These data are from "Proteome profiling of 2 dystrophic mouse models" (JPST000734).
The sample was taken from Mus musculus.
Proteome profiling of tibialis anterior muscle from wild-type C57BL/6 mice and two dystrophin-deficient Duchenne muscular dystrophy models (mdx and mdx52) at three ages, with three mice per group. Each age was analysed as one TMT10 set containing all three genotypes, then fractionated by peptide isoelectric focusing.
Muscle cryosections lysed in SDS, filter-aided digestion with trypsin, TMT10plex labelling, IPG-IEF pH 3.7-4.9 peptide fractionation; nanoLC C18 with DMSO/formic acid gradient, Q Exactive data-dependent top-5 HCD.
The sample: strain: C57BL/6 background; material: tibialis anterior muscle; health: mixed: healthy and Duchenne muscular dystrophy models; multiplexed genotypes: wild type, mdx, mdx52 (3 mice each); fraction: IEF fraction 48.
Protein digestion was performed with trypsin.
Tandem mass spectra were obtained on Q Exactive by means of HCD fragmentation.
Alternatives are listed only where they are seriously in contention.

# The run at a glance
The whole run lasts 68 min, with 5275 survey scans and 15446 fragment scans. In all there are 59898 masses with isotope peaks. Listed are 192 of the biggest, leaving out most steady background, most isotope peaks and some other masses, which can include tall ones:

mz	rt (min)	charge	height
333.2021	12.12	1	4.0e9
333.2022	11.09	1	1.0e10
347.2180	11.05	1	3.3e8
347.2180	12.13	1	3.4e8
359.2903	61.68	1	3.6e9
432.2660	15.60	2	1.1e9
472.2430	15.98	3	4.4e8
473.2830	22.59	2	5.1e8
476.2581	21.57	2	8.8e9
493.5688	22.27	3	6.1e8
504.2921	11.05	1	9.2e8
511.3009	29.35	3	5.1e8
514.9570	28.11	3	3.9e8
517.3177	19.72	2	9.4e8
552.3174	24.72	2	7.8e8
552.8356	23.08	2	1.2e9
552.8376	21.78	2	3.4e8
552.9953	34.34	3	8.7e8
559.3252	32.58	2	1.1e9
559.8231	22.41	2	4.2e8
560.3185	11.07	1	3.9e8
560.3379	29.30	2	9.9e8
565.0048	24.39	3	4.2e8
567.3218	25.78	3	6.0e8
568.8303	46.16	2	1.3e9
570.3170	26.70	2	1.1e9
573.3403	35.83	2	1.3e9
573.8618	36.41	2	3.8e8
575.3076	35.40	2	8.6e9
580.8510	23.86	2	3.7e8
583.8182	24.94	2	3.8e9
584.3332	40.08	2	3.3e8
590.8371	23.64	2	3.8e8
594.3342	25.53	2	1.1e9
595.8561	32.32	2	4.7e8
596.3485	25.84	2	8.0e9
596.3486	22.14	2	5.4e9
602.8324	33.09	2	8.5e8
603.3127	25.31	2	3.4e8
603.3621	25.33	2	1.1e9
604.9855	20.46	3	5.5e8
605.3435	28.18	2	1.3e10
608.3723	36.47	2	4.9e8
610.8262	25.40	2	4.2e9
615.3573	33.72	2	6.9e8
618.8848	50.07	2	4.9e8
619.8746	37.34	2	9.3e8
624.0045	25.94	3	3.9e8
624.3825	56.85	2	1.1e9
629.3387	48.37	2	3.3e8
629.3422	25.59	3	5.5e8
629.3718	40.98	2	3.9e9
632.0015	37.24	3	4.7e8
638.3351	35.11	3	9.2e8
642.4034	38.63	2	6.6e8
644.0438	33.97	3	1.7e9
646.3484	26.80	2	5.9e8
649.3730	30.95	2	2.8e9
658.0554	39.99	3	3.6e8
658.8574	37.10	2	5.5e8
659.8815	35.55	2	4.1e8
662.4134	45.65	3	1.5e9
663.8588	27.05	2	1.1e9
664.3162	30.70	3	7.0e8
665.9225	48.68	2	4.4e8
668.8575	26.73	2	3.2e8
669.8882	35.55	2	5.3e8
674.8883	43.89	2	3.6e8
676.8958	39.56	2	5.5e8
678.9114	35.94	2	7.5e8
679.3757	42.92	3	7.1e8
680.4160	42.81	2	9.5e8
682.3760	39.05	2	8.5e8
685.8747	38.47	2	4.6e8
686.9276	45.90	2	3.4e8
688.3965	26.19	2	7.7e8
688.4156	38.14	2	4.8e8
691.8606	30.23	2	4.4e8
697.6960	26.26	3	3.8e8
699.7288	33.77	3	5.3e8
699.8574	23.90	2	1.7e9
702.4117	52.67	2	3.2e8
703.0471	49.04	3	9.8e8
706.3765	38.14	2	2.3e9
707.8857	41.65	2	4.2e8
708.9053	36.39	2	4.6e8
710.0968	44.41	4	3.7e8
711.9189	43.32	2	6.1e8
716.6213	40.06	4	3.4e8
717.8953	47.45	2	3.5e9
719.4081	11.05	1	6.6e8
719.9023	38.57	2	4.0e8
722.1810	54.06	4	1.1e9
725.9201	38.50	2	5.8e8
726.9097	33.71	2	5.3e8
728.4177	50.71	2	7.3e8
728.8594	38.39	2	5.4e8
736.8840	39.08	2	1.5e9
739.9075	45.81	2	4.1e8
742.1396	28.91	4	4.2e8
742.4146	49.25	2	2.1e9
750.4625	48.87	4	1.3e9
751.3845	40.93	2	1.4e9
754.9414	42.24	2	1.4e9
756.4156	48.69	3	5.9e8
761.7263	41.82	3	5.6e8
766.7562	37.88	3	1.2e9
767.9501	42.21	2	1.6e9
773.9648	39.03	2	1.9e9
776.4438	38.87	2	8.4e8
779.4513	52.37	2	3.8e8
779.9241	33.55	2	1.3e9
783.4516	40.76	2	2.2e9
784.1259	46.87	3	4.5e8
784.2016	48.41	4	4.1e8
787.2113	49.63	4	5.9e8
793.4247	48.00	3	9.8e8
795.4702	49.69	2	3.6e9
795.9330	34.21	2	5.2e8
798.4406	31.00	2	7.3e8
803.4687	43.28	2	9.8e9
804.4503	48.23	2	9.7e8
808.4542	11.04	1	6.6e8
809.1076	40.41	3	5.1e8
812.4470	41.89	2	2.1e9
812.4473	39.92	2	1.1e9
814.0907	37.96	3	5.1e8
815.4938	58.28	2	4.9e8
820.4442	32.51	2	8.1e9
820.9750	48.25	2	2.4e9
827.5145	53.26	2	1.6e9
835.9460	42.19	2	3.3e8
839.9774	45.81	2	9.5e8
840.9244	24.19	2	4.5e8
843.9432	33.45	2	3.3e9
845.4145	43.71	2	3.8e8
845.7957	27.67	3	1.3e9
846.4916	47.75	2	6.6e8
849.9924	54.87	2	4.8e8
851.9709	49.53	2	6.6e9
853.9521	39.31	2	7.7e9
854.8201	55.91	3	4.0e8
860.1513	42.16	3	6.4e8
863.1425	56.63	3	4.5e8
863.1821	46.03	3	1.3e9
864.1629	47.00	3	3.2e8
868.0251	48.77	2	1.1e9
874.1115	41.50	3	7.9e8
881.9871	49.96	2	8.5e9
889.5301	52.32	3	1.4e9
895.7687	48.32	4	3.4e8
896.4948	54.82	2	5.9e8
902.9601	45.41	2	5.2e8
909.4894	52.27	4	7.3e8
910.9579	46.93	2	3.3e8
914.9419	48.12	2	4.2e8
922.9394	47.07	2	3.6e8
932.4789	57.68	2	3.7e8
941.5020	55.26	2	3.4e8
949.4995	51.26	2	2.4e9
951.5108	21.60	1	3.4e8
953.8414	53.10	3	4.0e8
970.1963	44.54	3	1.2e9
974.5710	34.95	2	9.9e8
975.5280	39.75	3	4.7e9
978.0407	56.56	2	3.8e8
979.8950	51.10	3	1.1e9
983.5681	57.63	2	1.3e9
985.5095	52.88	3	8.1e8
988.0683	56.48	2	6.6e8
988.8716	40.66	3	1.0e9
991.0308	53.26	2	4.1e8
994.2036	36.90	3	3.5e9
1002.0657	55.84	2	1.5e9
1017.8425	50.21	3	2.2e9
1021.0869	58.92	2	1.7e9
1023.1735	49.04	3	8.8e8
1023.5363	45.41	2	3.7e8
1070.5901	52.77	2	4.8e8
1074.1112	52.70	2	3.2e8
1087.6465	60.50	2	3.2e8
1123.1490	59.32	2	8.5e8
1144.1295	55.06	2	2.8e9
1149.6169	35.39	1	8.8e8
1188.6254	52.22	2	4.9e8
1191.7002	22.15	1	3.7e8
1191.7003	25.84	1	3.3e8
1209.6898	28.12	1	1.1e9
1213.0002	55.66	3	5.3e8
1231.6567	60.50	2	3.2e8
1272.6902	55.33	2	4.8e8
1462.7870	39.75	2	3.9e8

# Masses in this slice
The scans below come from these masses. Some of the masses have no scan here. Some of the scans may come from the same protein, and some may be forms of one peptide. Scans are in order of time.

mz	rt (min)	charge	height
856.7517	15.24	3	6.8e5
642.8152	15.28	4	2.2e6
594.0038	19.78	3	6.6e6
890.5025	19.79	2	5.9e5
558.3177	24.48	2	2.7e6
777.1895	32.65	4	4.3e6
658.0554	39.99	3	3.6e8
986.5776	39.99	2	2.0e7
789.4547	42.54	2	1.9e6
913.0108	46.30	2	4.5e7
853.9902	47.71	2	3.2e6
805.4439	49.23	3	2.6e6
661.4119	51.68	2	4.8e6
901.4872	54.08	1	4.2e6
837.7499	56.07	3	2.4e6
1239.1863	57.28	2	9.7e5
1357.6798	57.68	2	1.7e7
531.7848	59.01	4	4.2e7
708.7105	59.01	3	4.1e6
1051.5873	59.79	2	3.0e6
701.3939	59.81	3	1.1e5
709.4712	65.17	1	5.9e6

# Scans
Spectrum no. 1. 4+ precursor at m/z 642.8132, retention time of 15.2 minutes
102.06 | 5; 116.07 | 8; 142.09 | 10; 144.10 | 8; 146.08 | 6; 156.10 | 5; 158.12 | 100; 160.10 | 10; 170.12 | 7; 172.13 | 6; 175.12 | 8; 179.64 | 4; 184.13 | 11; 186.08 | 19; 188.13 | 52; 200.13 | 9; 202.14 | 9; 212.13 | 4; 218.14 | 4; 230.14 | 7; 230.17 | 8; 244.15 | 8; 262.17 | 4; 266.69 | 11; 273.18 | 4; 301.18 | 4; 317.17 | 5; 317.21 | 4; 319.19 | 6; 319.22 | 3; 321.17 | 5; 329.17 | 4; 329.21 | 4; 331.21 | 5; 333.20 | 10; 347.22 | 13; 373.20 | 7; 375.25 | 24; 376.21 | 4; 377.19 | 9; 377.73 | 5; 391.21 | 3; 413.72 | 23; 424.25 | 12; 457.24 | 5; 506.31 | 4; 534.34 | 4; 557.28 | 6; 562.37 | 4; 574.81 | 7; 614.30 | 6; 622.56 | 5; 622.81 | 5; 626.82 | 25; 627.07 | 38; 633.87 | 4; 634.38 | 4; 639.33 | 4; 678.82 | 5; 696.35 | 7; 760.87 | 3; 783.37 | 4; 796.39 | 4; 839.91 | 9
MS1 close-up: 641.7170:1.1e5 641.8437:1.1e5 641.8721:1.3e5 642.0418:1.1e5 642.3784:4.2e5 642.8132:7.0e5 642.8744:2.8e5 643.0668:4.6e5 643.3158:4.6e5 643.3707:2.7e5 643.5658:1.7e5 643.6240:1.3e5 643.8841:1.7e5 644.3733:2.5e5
Suggested sequence: [TMT6plex]-RM[Oxidation]QNDSAENETAEGEEK[TMT6plex]R, probability 0.90
Protein: Caldesmon 1 (Cald1, E9QA16)
Annotated peaks:
y1: 175.12
y2++: 266.69
y3++: 331.21
y5++: 424.25
y8++: 574.81
y9++: 639.33
y10++: 696.35
y11++: 760.87
y12++: 796.39
y13++: 839.91
precursor-CH4SO++++: 626.82
E immonium: 102.06
whole tag: 230.17
precursor-CH4SO++++ isotope: 627.07

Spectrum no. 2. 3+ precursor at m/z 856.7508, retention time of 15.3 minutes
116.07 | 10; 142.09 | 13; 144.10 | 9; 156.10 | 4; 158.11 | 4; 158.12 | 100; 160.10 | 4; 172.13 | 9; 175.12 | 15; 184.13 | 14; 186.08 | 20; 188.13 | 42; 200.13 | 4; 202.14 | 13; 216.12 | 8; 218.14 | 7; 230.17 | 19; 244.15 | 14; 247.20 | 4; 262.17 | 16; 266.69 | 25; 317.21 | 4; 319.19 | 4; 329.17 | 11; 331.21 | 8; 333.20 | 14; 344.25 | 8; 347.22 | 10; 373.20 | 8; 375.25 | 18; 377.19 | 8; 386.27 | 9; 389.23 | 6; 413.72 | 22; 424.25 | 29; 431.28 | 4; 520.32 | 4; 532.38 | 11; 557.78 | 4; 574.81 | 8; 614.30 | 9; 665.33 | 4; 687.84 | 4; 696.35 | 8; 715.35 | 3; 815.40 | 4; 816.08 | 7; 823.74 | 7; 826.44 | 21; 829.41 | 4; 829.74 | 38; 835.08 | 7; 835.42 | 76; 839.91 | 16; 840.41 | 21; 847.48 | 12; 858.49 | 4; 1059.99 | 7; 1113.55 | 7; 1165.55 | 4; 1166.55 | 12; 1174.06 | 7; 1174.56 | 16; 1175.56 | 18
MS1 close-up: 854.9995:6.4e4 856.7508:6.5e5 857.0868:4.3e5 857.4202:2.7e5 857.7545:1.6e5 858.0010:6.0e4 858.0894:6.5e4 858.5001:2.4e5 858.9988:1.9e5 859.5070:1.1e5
Same neutral mass as scan 1, at another charge and at about the same time. Recurring here: scan 1's y1, y2++, y3++, y5++, y8++, y10++ and y13++.
Suggested sequence: [TMT6plex]-RM[Oxidation]QNDSAENETAEGEEK[TMT6plex]R, probability 0.90
Protein: Caldesmon 1 (Cald1, E9QA16)
Annotated peaks:
y1: 175.12
y2: 532.38
y2++: 266.69
y3++: 331.21
y5: 847.48
y5++: 424.25
y8++: 574.81
y10++: 696.35
y13++: 839.91
b1: 386.27
y10-NH3++: 687.84
b5-CH4SO: 826.44
b8-CH4SO: 1113.55
precursor-CH4SO+++: 835.42
whole tag: 230.17
y13++ isotope: 840.41

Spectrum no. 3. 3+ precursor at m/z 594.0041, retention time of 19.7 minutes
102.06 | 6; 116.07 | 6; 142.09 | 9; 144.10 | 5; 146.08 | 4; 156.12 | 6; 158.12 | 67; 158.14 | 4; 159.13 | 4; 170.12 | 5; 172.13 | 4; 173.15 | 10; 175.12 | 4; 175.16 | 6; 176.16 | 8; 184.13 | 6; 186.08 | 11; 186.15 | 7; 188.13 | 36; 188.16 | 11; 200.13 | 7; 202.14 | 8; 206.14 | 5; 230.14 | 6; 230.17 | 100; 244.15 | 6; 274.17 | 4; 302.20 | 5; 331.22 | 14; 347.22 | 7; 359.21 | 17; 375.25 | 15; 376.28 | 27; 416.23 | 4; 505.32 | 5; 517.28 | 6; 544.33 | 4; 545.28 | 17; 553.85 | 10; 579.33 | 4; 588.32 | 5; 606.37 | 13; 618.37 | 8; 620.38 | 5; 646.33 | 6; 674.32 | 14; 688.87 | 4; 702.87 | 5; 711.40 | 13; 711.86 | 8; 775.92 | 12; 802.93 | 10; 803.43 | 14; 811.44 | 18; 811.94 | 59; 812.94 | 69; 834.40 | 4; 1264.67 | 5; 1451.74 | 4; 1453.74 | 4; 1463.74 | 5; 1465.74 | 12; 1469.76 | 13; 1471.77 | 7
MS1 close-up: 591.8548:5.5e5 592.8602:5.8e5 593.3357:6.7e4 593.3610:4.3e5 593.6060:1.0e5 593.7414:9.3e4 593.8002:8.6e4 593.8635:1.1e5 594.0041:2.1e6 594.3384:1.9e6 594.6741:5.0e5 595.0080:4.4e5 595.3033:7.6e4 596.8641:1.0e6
Suggested sequence: [TMT6plex]-EGEEE[Methyl]K[TMT6plex]TEK[TMT6plex], probability 0.90
Protein: Ryanodine receptor 1 (Ryr1, E9PZQ0)
Annotated peaks:
y1: 376.28
y2: 505.32
y3: 606.37
y5++: 553.85
y6++: 618.37
y8++: 711.40
b1: 359.21
b2: 416.23
b3: 545.28
b4: 674.32
b8++: 702.87
y2-H2O++: 244.15
a1: 331.22
a3: 517.28
a4: 646.33
precursor-NH3+++: 588.32
E immonium: 102.06
whole tag: 230.17

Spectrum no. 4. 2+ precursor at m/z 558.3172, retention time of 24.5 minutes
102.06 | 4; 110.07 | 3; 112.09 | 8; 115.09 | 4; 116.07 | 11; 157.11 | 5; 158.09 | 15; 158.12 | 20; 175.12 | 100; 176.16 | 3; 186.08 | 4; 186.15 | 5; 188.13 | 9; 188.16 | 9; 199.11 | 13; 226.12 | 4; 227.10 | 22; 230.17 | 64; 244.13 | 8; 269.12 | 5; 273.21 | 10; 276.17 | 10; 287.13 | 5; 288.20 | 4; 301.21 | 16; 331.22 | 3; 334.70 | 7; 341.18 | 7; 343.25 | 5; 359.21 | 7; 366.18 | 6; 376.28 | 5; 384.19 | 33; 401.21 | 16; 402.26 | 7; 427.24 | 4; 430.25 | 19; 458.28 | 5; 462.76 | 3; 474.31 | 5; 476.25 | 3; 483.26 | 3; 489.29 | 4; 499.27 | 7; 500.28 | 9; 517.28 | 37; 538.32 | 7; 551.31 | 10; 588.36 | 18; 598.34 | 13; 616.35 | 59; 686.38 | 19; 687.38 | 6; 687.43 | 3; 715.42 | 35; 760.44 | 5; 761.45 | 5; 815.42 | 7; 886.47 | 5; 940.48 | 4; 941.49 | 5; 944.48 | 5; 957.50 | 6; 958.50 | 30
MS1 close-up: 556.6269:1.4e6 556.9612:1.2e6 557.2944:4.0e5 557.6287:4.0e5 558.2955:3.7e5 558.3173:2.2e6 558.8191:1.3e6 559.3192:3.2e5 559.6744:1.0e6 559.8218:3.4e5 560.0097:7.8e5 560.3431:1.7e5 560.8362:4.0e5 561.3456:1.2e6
Suggested sequence: [TMT6plex]-AESVVPER, probability 0.98
Protein: Diphosphomevalonate decarboxylase (Mvd, Q99JF5)
Annotated peaks:
y1: 175.12
y3: 401.21
y4: 500.28
y6: 686.38
y7: 815.42
b1: 301.21
b2: 430.25
b3: 517.28
b4: 616.35
b5: 715.42
y1-H2O: 157.11
y1-NH3: 158.09
y2-NH3: 287.13
y3-NH3: 384.19
y4-NH3: 483.26
b3-H2O: 499.27
b4-H2O: 598.34
a1: 273.21
a2: 402.26
a3: 489.29
a4: 588.36
internal-PE-CO: 199.11
internal-PE: 227.10
E immonium: 102.06
R-NH3 immonium: 112.09
whole tag: 230.17

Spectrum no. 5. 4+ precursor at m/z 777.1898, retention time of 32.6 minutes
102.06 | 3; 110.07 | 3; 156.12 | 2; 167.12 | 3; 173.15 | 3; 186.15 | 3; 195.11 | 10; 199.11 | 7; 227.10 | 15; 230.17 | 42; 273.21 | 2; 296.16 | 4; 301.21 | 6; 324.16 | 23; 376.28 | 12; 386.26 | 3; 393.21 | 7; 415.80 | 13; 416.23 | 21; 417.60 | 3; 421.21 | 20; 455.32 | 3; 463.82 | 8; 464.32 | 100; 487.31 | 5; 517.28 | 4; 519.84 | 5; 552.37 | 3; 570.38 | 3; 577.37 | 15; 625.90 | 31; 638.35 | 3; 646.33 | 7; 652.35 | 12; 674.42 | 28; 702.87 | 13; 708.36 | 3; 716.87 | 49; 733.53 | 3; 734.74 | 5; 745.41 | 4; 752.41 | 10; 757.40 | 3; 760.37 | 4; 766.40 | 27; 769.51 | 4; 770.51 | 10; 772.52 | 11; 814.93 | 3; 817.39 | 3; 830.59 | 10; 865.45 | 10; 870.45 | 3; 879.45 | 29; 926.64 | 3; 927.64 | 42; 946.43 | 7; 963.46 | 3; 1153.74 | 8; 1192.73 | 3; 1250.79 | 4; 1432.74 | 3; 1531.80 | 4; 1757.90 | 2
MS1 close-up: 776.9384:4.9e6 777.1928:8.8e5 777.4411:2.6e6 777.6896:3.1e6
Suggested sequence: [TMT6plex]-ADTENGEK[TMT6plex]EVPEPPPEPPK[TMT6plex]K[TMT6plex] selected as M+1, probability 0.99
Protein: Ryanodine receptor 1 (Ryr1, E9PZQ0)
Annotated peaks:
y1: 376.28
y2: 733.53
y3: 830.59
y3++: 415.80
y4: 927.64
y4++: 464.32
y6: 1153.74
y6++: 577.37
y7: 1250.79
y7++: 625.90
y7+++: 417.60
y8++: 674.42
b1: 301.21
b2: 416.23
b3: 517.28
b4: 646.33
b5: 760.37
b6: 817.39
b7: 946.43
b8++: 652.35
b9: 1432.74
b9++: 716.87
b10: 1531.80
b10++: 766.40
b11++: 814.93
b12: 1757.90
b12++: 879.45
y5-H2O++: 519.84
b9-NH3++: 708.36
b10-H2O++: 757.40
b12-H2O++: 870.45
a1: 273.21
internal-PP-CO: 167.12
internal-PP: 195.11
internal-PE-CO: 199.11
internal-PE: 227.10
internal-PEP: 324.16
internal-PEPP: 421.21
internal-PK[TMT6plex]: 455.32
internal-EK[TMT6plex]: 487.31
internal-PPK[TMT6plex]: 552.37
E immonium: 102.06
whole tag: 230.17

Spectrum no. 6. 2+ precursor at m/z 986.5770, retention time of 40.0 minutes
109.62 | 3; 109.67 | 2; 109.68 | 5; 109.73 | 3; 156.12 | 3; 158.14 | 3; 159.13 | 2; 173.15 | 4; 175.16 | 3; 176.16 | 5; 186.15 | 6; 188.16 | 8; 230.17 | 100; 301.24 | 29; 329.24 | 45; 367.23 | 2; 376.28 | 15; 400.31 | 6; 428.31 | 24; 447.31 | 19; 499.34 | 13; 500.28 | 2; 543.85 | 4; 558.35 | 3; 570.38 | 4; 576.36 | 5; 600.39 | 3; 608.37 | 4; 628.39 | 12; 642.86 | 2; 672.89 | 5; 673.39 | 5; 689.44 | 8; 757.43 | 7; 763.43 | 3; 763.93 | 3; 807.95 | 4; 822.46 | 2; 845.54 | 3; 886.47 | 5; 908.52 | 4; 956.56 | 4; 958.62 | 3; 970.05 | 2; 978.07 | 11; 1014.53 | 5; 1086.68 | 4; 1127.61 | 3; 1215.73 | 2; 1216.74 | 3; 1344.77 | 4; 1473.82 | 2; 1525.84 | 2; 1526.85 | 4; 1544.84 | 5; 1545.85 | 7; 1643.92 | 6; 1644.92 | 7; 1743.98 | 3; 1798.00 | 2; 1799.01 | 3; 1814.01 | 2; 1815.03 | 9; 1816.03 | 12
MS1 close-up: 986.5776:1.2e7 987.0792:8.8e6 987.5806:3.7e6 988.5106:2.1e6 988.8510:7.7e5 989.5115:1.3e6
Suggested sequence: [TMT6plex]-VVAEEEQLRLEAK[TMT6plex], probability 0.99
Protein: Ryanodine receptor 1 (Ryr1, E9PZQ0)
Annotated peaks:
y1: 376.28
y2: 447.31
y3: 576.36
y4: 689.44
y5: 845.54
y6: 958.62
y7: 1086.68
y7++: 543.85
y8: 1215.73
y8++: 608.37
y9: 1344.77
y9++: 672.89
y10: 1473.82
y11: 1544.84
y12: 1643.92
y12++: 822.46
b1: 329.24
b2: 428.31
b3: 499.34
b4: 628.39
b5: 757.43
b6: 886.47
b7: 1014.53
b8: 1127.61
b11: 1525.84
b11++: 763.43
y3-H2O: 558.35
y11-H2O: 1526.85
y11-H2O++: 763.93
a1: 301.24
a2: 400.31
a4: 600.39
precursor-NH3++: 978.07
whole tag: 230.17
y9++ isotope: 673.39
y8 isotope: 1216.74
y11 isotope: 1545.85
y12 isotope: 1644.92

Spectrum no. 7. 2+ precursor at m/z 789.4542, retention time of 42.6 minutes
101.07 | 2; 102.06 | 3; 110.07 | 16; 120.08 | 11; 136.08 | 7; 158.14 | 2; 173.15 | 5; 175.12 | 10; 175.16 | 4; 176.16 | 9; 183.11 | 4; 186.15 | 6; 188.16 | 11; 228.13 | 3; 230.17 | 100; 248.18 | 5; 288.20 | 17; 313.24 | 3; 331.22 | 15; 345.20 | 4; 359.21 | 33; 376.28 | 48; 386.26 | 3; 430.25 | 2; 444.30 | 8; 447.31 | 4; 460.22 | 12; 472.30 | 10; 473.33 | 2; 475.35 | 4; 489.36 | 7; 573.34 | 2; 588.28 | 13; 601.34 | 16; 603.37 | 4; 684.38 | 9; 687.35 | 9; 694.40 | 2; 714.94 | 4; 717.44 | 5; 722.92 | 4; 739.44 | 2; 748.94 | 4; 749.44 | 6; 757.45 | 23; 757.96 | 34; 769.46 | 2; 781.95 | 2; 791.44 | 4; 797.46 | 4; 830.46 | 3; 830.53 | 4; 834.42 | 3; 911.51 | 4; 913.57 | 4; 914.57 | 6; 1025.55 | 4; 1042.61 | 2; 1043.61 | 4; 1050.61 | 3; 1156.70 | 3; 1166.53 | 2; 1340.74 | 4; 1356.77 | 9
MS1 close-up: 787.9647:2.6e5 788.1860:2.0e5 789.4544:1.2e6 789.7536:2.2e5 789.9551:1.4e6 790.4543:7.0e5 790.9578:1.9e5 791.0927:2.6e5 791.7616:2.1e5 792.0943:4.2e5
Suggested sequence: [TMT6plex]-EIEM[Oxidation]LNNLK[TMT6plex], probability 0.90
Protein: Dedicator of cytokinesis protein 2 (Dock2, Q8C3J5)
Annotated peaks:
y1: 376.28
y2: 489.36
y4: 717.44
y5: 830.53
b1: 359.21
b2: 472.30
b3: 601.34
y6-CH4SO: 913.57
y7-CH4SO: 1042.61
b4-CH4SO: 684.38
b5-CH4SO: 797.46
b6-CH4SO: 911.51
b7-CH4SO: 1025.55
a1: 331.22
a2: 444.30
a3: 573.34
precursor-CH4SO++: 757.45
E immonium: 102.06
whole tag: 230.17
precursor-CH4SO++ isotope: 757.96

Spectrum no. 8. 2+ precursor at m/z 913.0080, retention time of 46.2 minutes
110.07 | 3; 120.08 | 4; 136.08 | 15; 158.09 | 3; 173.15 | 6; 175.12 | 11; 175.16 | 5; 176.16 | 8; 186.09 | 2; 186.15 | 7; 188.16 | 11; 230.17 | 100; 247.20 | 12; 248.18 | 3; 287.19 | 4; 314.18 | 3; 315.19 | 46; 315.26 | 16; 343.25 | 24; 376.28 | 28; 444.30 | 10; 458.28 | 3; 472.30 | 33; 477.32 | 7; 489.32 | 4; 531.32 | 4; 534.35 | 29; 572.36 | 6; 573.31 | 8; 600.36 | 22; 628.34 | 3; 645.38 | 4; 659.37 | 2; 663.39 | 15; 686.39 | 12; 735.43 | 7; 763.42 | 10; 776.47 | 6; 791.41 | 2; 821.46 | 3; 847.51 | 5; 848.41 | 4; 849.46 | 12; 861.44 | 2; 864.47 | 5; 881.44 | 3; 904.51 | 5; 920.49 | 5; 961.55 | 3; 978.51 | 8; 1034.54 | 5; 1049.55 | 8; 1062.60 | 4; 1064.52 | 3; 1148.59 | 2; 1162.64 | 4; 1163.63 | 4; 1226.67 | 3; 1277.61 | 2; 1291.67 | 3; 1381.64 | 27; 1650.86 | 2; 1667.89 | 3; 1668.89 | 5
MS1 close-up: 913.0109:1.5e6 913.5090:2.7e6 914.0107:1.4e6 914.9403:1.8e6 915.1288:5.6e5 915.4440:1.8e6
Suggested sequence: [TMT6plex]-LEQYTNAIEGTK[TMT6plex], probability 0.99
Protein: Caldesmon 1 (Cald1, E9QA16)
Annotated peaks:
y1: 376.28
y2: 477.32
y3: 534.35
y4: 663.39
y5: 776.47
y6: 847.51
y7: 961.55
y8: 1062.60
b1: 343.25
b2: 472.30
b3: 600.36
b4: 763.42
b5: 864.47
b6: 978.51
b7: 1049.55
b8: 1162.64
b9: 1291.67
y4-H2O: 645.38
a1: 315.26
a2: 444.30
a3: 572.36
a4: 735.43
precursor-NH3++: 904.51
internal-NA-CO: 158.09
internal-NA: 186.09
Y immonium: 136.08
whole tag: 230.17

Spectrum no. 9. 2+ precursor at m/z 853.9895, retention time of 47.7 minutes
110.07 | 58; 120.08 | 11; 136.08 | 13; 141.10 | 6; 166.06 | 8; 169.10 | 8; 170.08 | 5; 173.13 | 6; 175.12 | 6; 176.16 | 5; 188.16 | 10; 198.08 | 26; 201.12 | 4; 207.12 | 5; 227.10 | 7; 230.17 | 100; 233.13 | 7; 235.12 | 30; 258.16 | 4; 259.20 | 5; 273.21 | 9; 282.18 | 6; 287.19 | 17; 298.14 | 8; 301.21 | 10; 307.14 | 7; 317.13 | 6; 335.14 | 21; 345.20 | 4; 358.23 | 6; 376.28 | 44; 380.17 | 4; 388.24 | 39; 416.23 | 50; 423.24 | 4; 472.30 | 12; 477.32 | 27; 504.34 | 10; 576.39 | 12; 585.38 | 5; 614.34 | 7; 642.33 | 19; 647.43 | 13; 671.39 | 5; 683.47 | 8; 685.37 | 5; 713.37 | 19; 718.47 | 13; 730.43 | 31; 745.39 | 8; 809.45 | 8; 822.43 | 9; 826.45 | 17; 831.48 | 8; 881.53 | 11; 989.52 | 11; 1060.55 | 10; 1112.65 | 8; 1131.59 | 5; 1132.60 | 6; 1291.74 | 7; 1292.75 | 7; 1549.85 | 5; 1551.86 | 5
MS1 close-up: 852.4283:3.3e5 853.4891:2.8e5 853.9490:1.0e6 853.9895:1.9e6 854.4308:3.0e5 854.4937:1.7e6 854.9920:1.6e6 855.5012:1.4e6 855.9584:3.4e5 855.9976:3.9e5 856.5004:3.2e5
Suggested sequence: [TMT6plex]-GEPEALYAAVTK[TMT6plex], probability 0.99
Protein: Intersectin-2 (Itsn2, Q9Z0R6)
Annotated peaks:
y1: 376.28
y2: 477.32
y3: 576.39
y4: 647.43
y5: 718.47
y6: 881.53
y10: 1291.74
b1: 287.19
b2: 416.23
b4: 642.33
b5: 713.37
b6: 826.45
b7: 989.52
b8: 1060.55
b9: 1131.59
a1: 259.20
a2: 388.24
a4: 614.34
a5: 685.37
internal-PEA: 298.14
Y immonium: 136.08
whole tag: 230.17
b9 isotope: 1132.60
y10 isotope: 1292.75

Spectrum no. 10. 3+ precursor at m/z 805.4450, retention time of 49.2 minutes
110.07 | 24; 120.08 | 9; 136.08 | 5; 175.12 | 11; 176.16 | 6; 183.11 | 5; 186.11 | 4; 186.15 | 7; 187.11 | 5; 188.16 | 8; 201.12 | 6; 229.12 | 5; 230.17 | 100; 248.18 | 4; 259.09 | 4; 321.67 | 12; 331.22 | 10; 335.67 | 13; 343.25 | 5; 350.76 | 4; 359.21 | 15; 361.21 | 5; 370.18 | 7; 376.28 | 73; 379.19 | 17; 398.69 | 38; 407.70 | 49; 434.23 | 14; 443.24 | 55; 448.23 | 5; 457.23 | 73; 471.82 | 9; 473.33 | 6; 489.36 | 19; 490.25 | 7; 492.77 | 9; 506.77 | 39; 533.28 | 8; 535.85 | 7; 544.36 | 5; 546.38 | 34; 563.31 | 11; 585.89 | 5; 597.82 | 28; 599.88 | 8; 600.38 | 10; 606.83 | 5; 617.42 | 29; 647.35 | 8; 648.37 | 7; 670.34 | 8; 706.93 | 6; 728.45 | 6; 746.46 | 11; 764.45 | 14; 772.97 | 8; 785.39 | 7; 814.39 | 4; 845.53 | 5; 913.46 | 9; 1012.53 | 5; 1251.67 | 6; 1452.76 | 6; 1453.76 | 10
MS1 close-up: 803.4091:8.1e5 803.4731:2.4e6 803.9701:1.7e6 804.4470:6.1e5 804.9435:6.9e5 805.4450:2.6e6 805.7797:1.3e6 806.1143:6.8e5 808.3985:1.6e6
Suggested sequence: [TMT6plex]-ESSHSGVVLSVEEVEAGLK[TMT6plex], probability 0.99
Protein: Eukaryotic translation initiation factor 4E transporter (Eif4enif1, Q9EST3)
Annotated peaks:
y1: 376.28
y2: 489.36
y3: 546.38
y4: 617.42
y5: 746.46
y6: 845.53
b1: 359.21
b3: 533.28
b4: 670.34
b4++: 335.67
b5++: 379.19
b6: 814.39
b6++: 407.70
b7: 913.46
b7++: 457.23
b8: 1012.53
b8++: 506.77
b9++: 563.31
b10++: 606.83
y5-H2O: 728.45
b5-H2O++: 370.18
b6-H2O++: 398.69
b7-H2O++: 448.23
b10-H2O++: 597.82
b11-H2O++: 647.35
a1: 331.22
internal-LS-H2O: 183.11
internal-SV: 187.11
internal-LS: 201.12
internal-VE: 229.12
internal-EE: 259.09
H immonium: 110.07
whole tag: 230.17

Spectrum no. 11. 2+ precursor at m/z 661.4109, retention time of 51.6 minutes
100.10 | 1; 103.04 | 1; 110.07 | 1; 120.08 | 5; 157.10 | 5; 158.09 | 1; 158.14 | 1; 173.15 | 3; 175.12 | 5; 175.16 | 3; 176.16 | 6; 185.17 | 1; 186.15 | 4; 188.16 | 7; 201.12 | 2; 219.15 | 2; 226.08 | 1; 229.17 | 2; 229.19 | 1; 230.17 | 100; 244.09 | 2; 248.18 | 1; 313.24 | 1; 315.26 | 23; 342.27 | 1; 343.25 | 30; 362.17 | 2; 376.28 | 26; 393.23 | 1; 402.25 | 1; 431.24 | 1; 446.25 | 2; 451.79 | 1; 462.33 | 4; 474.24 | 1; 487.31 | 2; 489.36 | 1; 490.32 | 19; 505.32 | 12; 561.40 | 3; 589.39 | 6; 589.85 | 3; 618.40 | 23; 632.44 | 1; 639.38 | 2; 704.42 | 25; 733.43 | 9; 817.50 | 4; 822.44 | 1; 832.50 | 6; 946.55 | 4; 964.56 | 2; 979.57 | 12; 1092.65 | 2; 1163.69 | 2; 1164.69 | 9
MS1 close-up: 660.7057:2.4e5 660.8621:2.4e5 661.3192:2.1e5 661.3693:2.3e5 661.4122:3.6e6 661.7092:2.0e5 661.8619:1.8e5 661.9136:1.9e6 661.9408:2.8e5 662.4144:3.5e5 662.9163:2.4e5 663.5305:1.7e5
Suggested sequence: [TMT6plex]-IFVDIEK[TMT6plex], probability 0.99
Protein: Glycogen phosphorylase, liver form (Pygl, Q9ET01)
Annotated peaks:
y1: 376.28
y2: 505.32
y3: 618.40
y4: 733.43
y5: 832.50
y6: 979.57
b1: 343.25
b2: 490.32
b3: 589.39
b4: 704.42
b5: 817.50
b6: 946.55
y2-H2O: 487.31
a1: 315.26
a2: 462.33
a3: 561.40
internal-FVD: 362.17
F immonium: 120.08
whole tag: 230.17

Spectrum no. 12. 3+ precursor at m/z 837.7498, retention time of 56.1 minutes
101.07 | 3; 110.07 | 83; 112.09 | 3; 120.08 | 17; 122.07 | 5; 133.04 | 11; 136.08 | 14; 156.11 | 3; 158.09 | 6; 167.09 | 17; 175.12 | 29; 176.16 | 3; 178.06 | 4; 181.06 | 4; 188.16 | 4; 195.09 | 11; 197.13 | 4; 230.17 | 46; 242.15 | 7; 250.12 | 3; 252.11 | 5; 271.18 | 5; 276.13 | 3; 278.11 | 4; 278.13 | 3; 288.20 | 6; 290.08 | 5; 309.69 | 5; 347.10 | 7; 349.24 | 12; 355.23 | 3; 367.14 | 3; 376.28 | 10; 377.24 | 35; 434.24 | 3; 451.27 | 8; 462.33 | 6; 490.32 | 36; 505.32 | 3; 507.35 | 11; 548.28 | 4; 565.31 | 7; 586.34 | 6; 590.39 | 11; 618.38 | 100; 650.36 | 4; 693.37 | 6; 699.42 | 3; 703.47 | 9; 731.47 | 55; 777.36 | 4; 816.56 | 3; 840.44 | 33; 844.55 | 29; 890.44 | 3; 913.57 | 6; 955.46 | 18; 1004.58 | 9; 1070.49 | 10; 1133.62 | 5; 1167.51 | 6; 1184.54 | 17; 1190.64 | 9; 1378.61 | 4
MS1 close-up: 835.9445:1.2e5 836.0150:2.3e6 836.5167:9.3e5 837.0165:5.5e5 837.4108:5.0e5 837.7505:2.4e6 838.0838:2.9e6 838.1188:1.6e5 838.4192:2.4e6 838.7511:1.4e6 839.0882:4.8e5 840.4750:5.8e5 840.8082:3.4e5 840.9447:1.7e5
Suggested sequence: [TMT6plex]-FLQLLC[Carbamidomethyl]EGHNN[Deamidated]DFQNYLR, probability 0.98
Protein: Ryanodine receptor 1 (Ryr1, E9PZQ0)
Annotated peaks:
y1: 175.12
y2: 288.20
y3: 451.27
y4: 565.31
y5: 693.37
y6: 840.44
y7: 955.46
y8: 1070.49
y9: 1184.54
y11: 1378.61
b1: 377.24
b2: 490.32
b3: 618.38
b4: 731.47
b5: 844.55
b6: 1004.58
b7: 1133.62
b8: 1190.64
y1-NH3: 158.09
y2-NH3: 271.18
y3-NH3: 434.24
y4-NH3: 548.28
y9-NH3: 1167.51
a1: 349.24
a2: 462.33
a3: 590.39
a4: 703.47
a5: 816.56
internal-GH-CO: 167.09
internal-GH: 195.09
internal-LQ: 242.15
internal-NY-CO: 250.12
internal-HN: 252.11
internal-FQ: 276.13
internal-NY: 278.11
internal-C[Carbamidomethyl]E: 290.08
internal-C[Carbamidomethyl]EG: 347.10
internal-LQL: 355.23
internal-HNN[Deamidated]: 367.14
Q immonium: 101.07
H immonium: 110.07
R-NH3 immonium: 112.09
F immonium: 120.08
C(cam) immonium: 133.04
Y immonium: 136.08
whole tag: 230.17

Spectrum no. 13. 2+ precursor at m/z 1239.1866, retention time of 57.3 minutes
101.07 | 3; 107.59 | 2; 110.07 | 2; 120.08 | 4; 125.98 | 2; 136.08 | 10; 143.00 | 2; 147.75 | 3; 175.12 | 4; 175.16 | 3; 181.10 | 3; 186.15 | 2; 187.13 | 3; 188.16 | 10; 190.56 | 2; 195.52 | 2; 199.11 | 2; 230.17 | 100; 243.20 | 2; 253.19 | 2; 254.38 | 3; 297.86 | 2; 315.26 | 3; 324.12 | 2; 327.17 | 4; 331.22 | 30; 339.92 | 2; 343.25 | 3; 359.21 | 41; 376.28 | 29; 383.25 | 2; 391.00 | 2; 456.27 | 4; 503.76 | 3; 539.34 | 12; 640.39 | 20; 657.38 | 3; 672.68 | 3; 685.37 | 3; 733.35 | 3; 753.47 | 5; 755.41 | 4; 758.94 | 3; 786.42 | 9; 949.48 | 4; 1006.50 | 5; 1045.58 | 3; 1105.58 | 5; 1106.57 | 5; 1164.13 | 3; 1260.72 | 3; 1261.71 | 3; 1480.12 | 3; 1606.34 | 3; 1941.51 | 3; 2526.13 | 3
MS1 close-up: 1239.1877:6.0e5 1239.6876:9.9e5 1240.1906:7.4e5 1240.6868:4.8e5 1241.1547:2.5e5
Suggested sequence: [TMT6plex]-EPTQTYGVITLYEITYK[TMT6plex], probability 0.99
Protein: Receptor-type tyrosine-protein phosphatase mu (Ptprm, P28828)
Annotated peaks:
y1: 376.28
y2: 539.34
y3: 640.39
y4: 753.47
y6: 1045.58
b1: 359.21
b2: 456.27
b4: 685.37
b5: 786.42
b6: 949.48
b7: 1006.50
b8: 1105.58
a1: 331.22
a4: 657.38
internal-PT-H2O: 181.10
internal-PT: 199.11
internal-PTQ: 327.17
Q immonium: 101.07
Y immonium: 136.08
whole tag: 230.17

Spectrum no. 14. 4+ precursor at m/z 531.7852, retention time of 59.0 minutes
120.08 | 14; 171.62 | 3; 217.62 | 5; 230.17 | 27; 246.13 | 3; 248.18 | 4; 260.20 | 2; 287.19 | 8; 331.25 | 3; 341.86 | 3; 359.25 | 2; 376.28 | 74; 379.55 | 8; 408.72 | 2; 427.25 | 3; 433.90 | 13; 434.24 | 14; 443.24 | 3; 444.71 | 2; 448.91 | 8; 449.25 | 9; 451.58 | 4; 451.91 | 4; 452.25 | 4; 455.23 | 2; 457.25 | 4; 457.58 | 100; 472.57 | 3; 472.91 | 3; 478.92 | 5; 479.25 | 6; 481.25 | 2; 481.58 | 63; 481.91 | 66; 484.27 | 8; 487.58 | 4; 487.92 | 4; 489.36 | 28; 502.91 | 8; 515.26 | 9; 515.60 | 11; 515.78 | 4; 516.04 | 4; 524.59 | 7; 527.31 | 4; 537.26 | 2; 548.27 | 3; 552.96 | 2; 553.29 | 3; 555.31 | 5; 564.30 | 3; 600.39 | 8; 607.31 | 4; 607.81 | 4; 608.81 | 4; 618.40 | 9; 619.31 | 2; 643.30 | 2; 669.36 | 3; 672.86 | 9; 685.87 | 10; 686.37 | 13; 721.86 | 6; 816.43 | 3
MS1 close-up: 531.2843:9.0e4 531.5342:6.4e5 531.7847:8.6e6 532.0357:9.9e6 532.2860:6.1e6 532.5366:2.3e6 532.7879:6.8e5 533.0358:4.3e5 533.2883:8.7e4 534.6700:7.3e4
Suggested sequence: [TMT6plex]-GM[Oxidation]GGAFVLVLYDEIK[TMT6plex] + a calcium ion in place of two protons (+37.947 Da) (site open), probability 0.40
Protein: ADP/ATP translocase 1 (Slc25a4, P48962) (or a close relative), if the peptide is right
Annotated peaks:
y1: 376.28
y2: 489.36
y3: 618.40
b1: 287.19
b4: 548.27
b5: 619.31
y1-NH3: 359.25
y3-H2O: 600.39
y6-H2O++: 515.26
b3-CH4SO: 427.25
b4-CH4SO: 484.27
b5-CH4SO: 555.31
precursor-CH4SO++++: 515.78
F immonium: 120.08
whole tag: 230.17
precursor-CH4SO++++ isotope: 516.04

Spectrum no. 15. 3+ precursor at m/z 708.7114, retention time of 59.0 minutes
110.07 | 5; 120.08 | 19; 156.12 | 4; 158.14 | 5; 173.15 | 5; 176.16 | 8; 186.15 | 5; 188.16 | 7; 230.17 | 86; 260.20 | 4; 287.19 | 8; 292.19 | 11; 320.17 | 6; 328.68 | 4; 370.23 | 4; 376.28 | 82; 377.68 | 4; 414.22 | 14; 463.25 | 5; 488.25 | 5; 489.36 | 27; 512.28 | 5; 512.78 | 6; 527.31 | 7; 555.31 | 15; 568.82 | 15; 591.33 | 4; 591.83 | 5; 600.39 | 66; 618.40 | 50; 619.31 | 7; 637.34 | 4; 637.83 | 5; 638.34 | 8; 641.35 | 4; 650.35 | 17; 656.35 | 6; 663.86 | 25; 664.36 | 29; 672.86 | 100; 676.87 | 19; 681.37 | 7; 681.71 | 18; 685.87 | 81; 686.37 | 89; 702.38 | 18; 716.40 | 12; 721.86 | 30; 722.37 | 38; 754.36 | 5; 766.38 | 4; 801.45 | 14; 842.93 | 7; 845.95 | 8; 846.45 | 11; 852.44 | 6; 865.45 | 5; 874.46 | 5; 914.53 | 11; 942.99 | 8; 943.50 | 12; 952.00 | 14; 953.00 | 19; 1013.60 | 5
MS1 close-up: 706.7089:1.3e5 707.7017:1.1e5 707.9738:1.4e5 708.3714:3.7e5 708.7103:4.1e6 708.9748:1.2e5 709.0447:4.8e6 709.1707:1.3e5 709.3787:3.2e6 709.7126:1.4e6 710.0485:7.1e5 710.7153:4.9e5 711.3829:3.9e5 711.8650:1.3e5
Suggested sequence: [TMT6plex]-GM[Oxidation]GGAFVLVLYDEIK[TMT6plex] and a calcium ion in place of two protons (+37.947 Da), position not fixed by the fragments, probability 0.90
Protein: ADP/ATP translocase 1 (Slc25a4, P48962) (or a close relative)
Annotated peaks:
y1: 376.28
y2: 489.36
y3: 656.35
y3++: 328.68
y13++: 845.95
b1: 287.19
b5: 619.31
b6: 766.38
b7: 865.45
y3-H2O: 638.34
y3-NH3++: 320.17
y4-NH3: 754.36
y4-NH3++: 377.68
b2-CH4SO: 370.23
b5-CH4SO: 555.31
b6-CH4SO: 702.38
b7-CH4SO: 801.45
b8-CH4SO: 914.53
b9-CH4SO: 1013.60
F immonium: 120.08
whole tag: 230.17
y13++ isotope: 846.45

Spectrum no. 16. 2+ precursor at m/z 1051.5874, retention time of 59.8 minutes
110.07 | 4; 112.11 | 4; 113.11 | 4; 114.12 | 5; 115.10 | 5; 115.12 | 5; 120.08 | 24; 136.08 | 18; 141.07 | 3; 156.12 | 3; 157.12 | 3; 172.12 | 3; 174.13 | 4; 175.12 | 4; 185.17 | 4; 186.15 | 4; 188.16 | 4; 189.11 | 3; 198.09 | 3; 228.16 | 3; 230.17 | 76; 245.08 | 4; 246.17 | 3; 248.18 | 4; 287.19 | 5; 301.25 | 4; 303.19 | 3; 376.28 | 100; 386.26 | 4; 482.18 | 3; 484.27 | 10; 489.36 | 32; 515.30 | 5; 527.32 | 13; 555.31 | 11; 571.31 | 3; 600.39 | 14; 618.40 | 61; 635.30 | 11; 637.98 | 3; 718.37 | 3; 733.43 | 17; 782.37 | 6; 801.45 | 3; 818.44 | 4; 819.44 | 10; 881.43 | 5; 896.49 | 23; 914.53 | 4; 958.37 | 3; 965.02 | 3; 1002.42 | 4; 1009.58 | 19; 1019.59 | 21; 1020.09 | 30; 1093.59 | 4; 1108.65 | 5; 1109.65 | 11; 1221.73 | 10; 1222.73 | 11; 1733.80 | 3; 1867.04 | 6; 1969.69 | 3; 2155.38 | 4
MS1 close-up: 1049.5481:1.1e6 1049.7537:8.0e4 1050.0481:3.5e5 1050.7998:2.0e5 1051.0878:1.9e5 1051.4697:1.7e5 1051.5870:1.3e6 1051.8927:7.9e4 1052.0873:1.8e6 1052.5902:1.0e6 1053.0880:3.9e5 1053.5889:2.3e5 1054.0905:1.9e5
Against scan 15, this peptide measures about 21.95 Da lighter. Recurring here: scan 15's b1, y1 and y2.
Suggested sequence: [TMT6plex]-GM[Dioxidation]GGAFVLVLYDEIK[TMT6plex], probability 0.85
Protein: ADP/ATP translocase 1 (Slc25a4, P48962) (or a close relative)
Annotated peaks:
y1: 376.28
y2: 489.36
y3: 618.40
y4: 733.43
y5: 896.49
y6: 1009.58
y7: 1108.65
y8: 1221.73
b1: 287.19
b5: 635.30
b6: 782.37
b7: 881.43
b9: 1093.59
y3-H2O: 600.39
internal-DE: 245.08
F immonium: 120.08
Y immonium: 136.08
whole tag: 230.17
y8 isotope: 1222.73

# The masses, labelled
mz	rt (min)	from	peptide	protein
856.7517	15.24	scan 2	[TMT6plex]-RM[Oxidation]QNDSAENETAEGEEK[TMT6plex]R	Cald1
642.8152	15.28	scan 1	[TMT6plex]-RM[Oxidation]QNDSAENETAEGEEK[TMT6plex]R	Cald1
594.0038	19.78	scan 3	[TMT6plex]-EGEEE[Methyl]K[TMT6plex]TEK[TMT6plex]	Ryr1
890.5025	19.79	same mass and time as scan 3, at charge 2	[TMT6plex]-EGEEE[Methyl]K[TMT6plex]TEK[TMT6plex]	Ryr1
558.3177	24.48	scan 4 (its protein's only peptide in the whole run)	[TMT6plex]-AESVVPER	Mvd (rests on one peptide)
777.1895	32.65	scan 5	[TMT6plex]-ADTENGEK[TMT6plex]EVPEPPPEPPK[TMT6plex]K[TMT6plex] selected as M+1	Ryr1
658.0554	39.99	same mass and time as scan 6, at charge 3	[TMT6plex]-VVAEEEQLRLEAK[TMT6plex]	Ryr1
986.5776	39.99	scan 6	[TMT6plex]-VVAEEEQLRLEAK[TMT6plex]	Ryr1
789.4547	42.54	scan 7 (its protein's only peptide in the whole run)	[TMT6plex]-EIEM[Oxidation]LNNLK[TMT6plex]	Dock2 (rests on one peptide)
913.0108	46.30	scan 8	[TMT6plex]-LEQYTNAIEGTK[TMT6plex]	Cald1
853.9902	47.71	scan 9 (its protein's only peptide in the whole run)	[TMT6plex]-GEPEALYAAVTK[TMT6plex]	Itsn2 (rests on one peptide)
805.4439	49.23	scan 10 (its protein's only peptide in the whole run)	[TMT6plex]-ESSHSGVVLSVEEVEAGLK[TMT6plex]	Eif4enif1 (rests on one peptide)
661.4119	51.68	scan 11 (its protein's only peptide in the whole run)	[TMT6plex]-IFVDIEK[TMT6plex]	Pygl (rests on one peptide)
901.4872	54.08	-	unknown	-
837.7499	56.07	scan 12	[TMT6plex]-FLQLLC[Carbamidomethyl]EGHNN[Deamidated]DFQNYLR	Ryr1
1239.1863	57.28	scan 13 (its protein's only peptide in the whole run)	[TMT6plex]-EPTQTYGVITLYEITYK[TMT6plex]	Ptprm (rests on one peptide)
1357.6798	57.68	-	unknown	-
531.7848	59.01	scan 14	[TMT6plex]-GM[Oxidation]GGAFVLVLYDEIK[TMT6plex] plus a calcium ion in place of two protons (+37.947 Da), site not determined (only a guess)	Slc25a4 (or a close relative), if the peptide is right
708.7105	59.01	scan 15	[TMT6plex]-GM[Oxidation]GGAFVLVLYDEIK[TMT6plex] + a calcium ion in place of two protons (+37.947 Da) (site open)	Slc25a4 (or a close relative)
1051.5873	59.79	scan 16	[TMT6plex]-GM[Dioxidation]GGAFVLVLYDEIK[TMT6plex]	Slc25a4 (or a close relative)
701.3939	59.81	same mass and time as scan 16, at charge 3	[TMT6plex]-GM[Dioxidation]GGAFVLVLYDEIK[TMT6plex]	Slc25a4 (or a close relative)
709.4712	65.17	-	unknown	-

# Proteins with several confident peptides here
- Scans 1, 2 and 8: 2 peptides of Caldesmon 1 (Cald1, E9QA16). These scans cover residues 136-153 and 422-433 of its 536 residues.
- Scans 3, 5, 6 and 12: 4 peptides of Ryanodine receptor 1 (Ryr1, E9PZQ0). These scans cover residues 2829-2837, 3373-3385, 3890-3907 and 4499-4518 of its 5035 residues.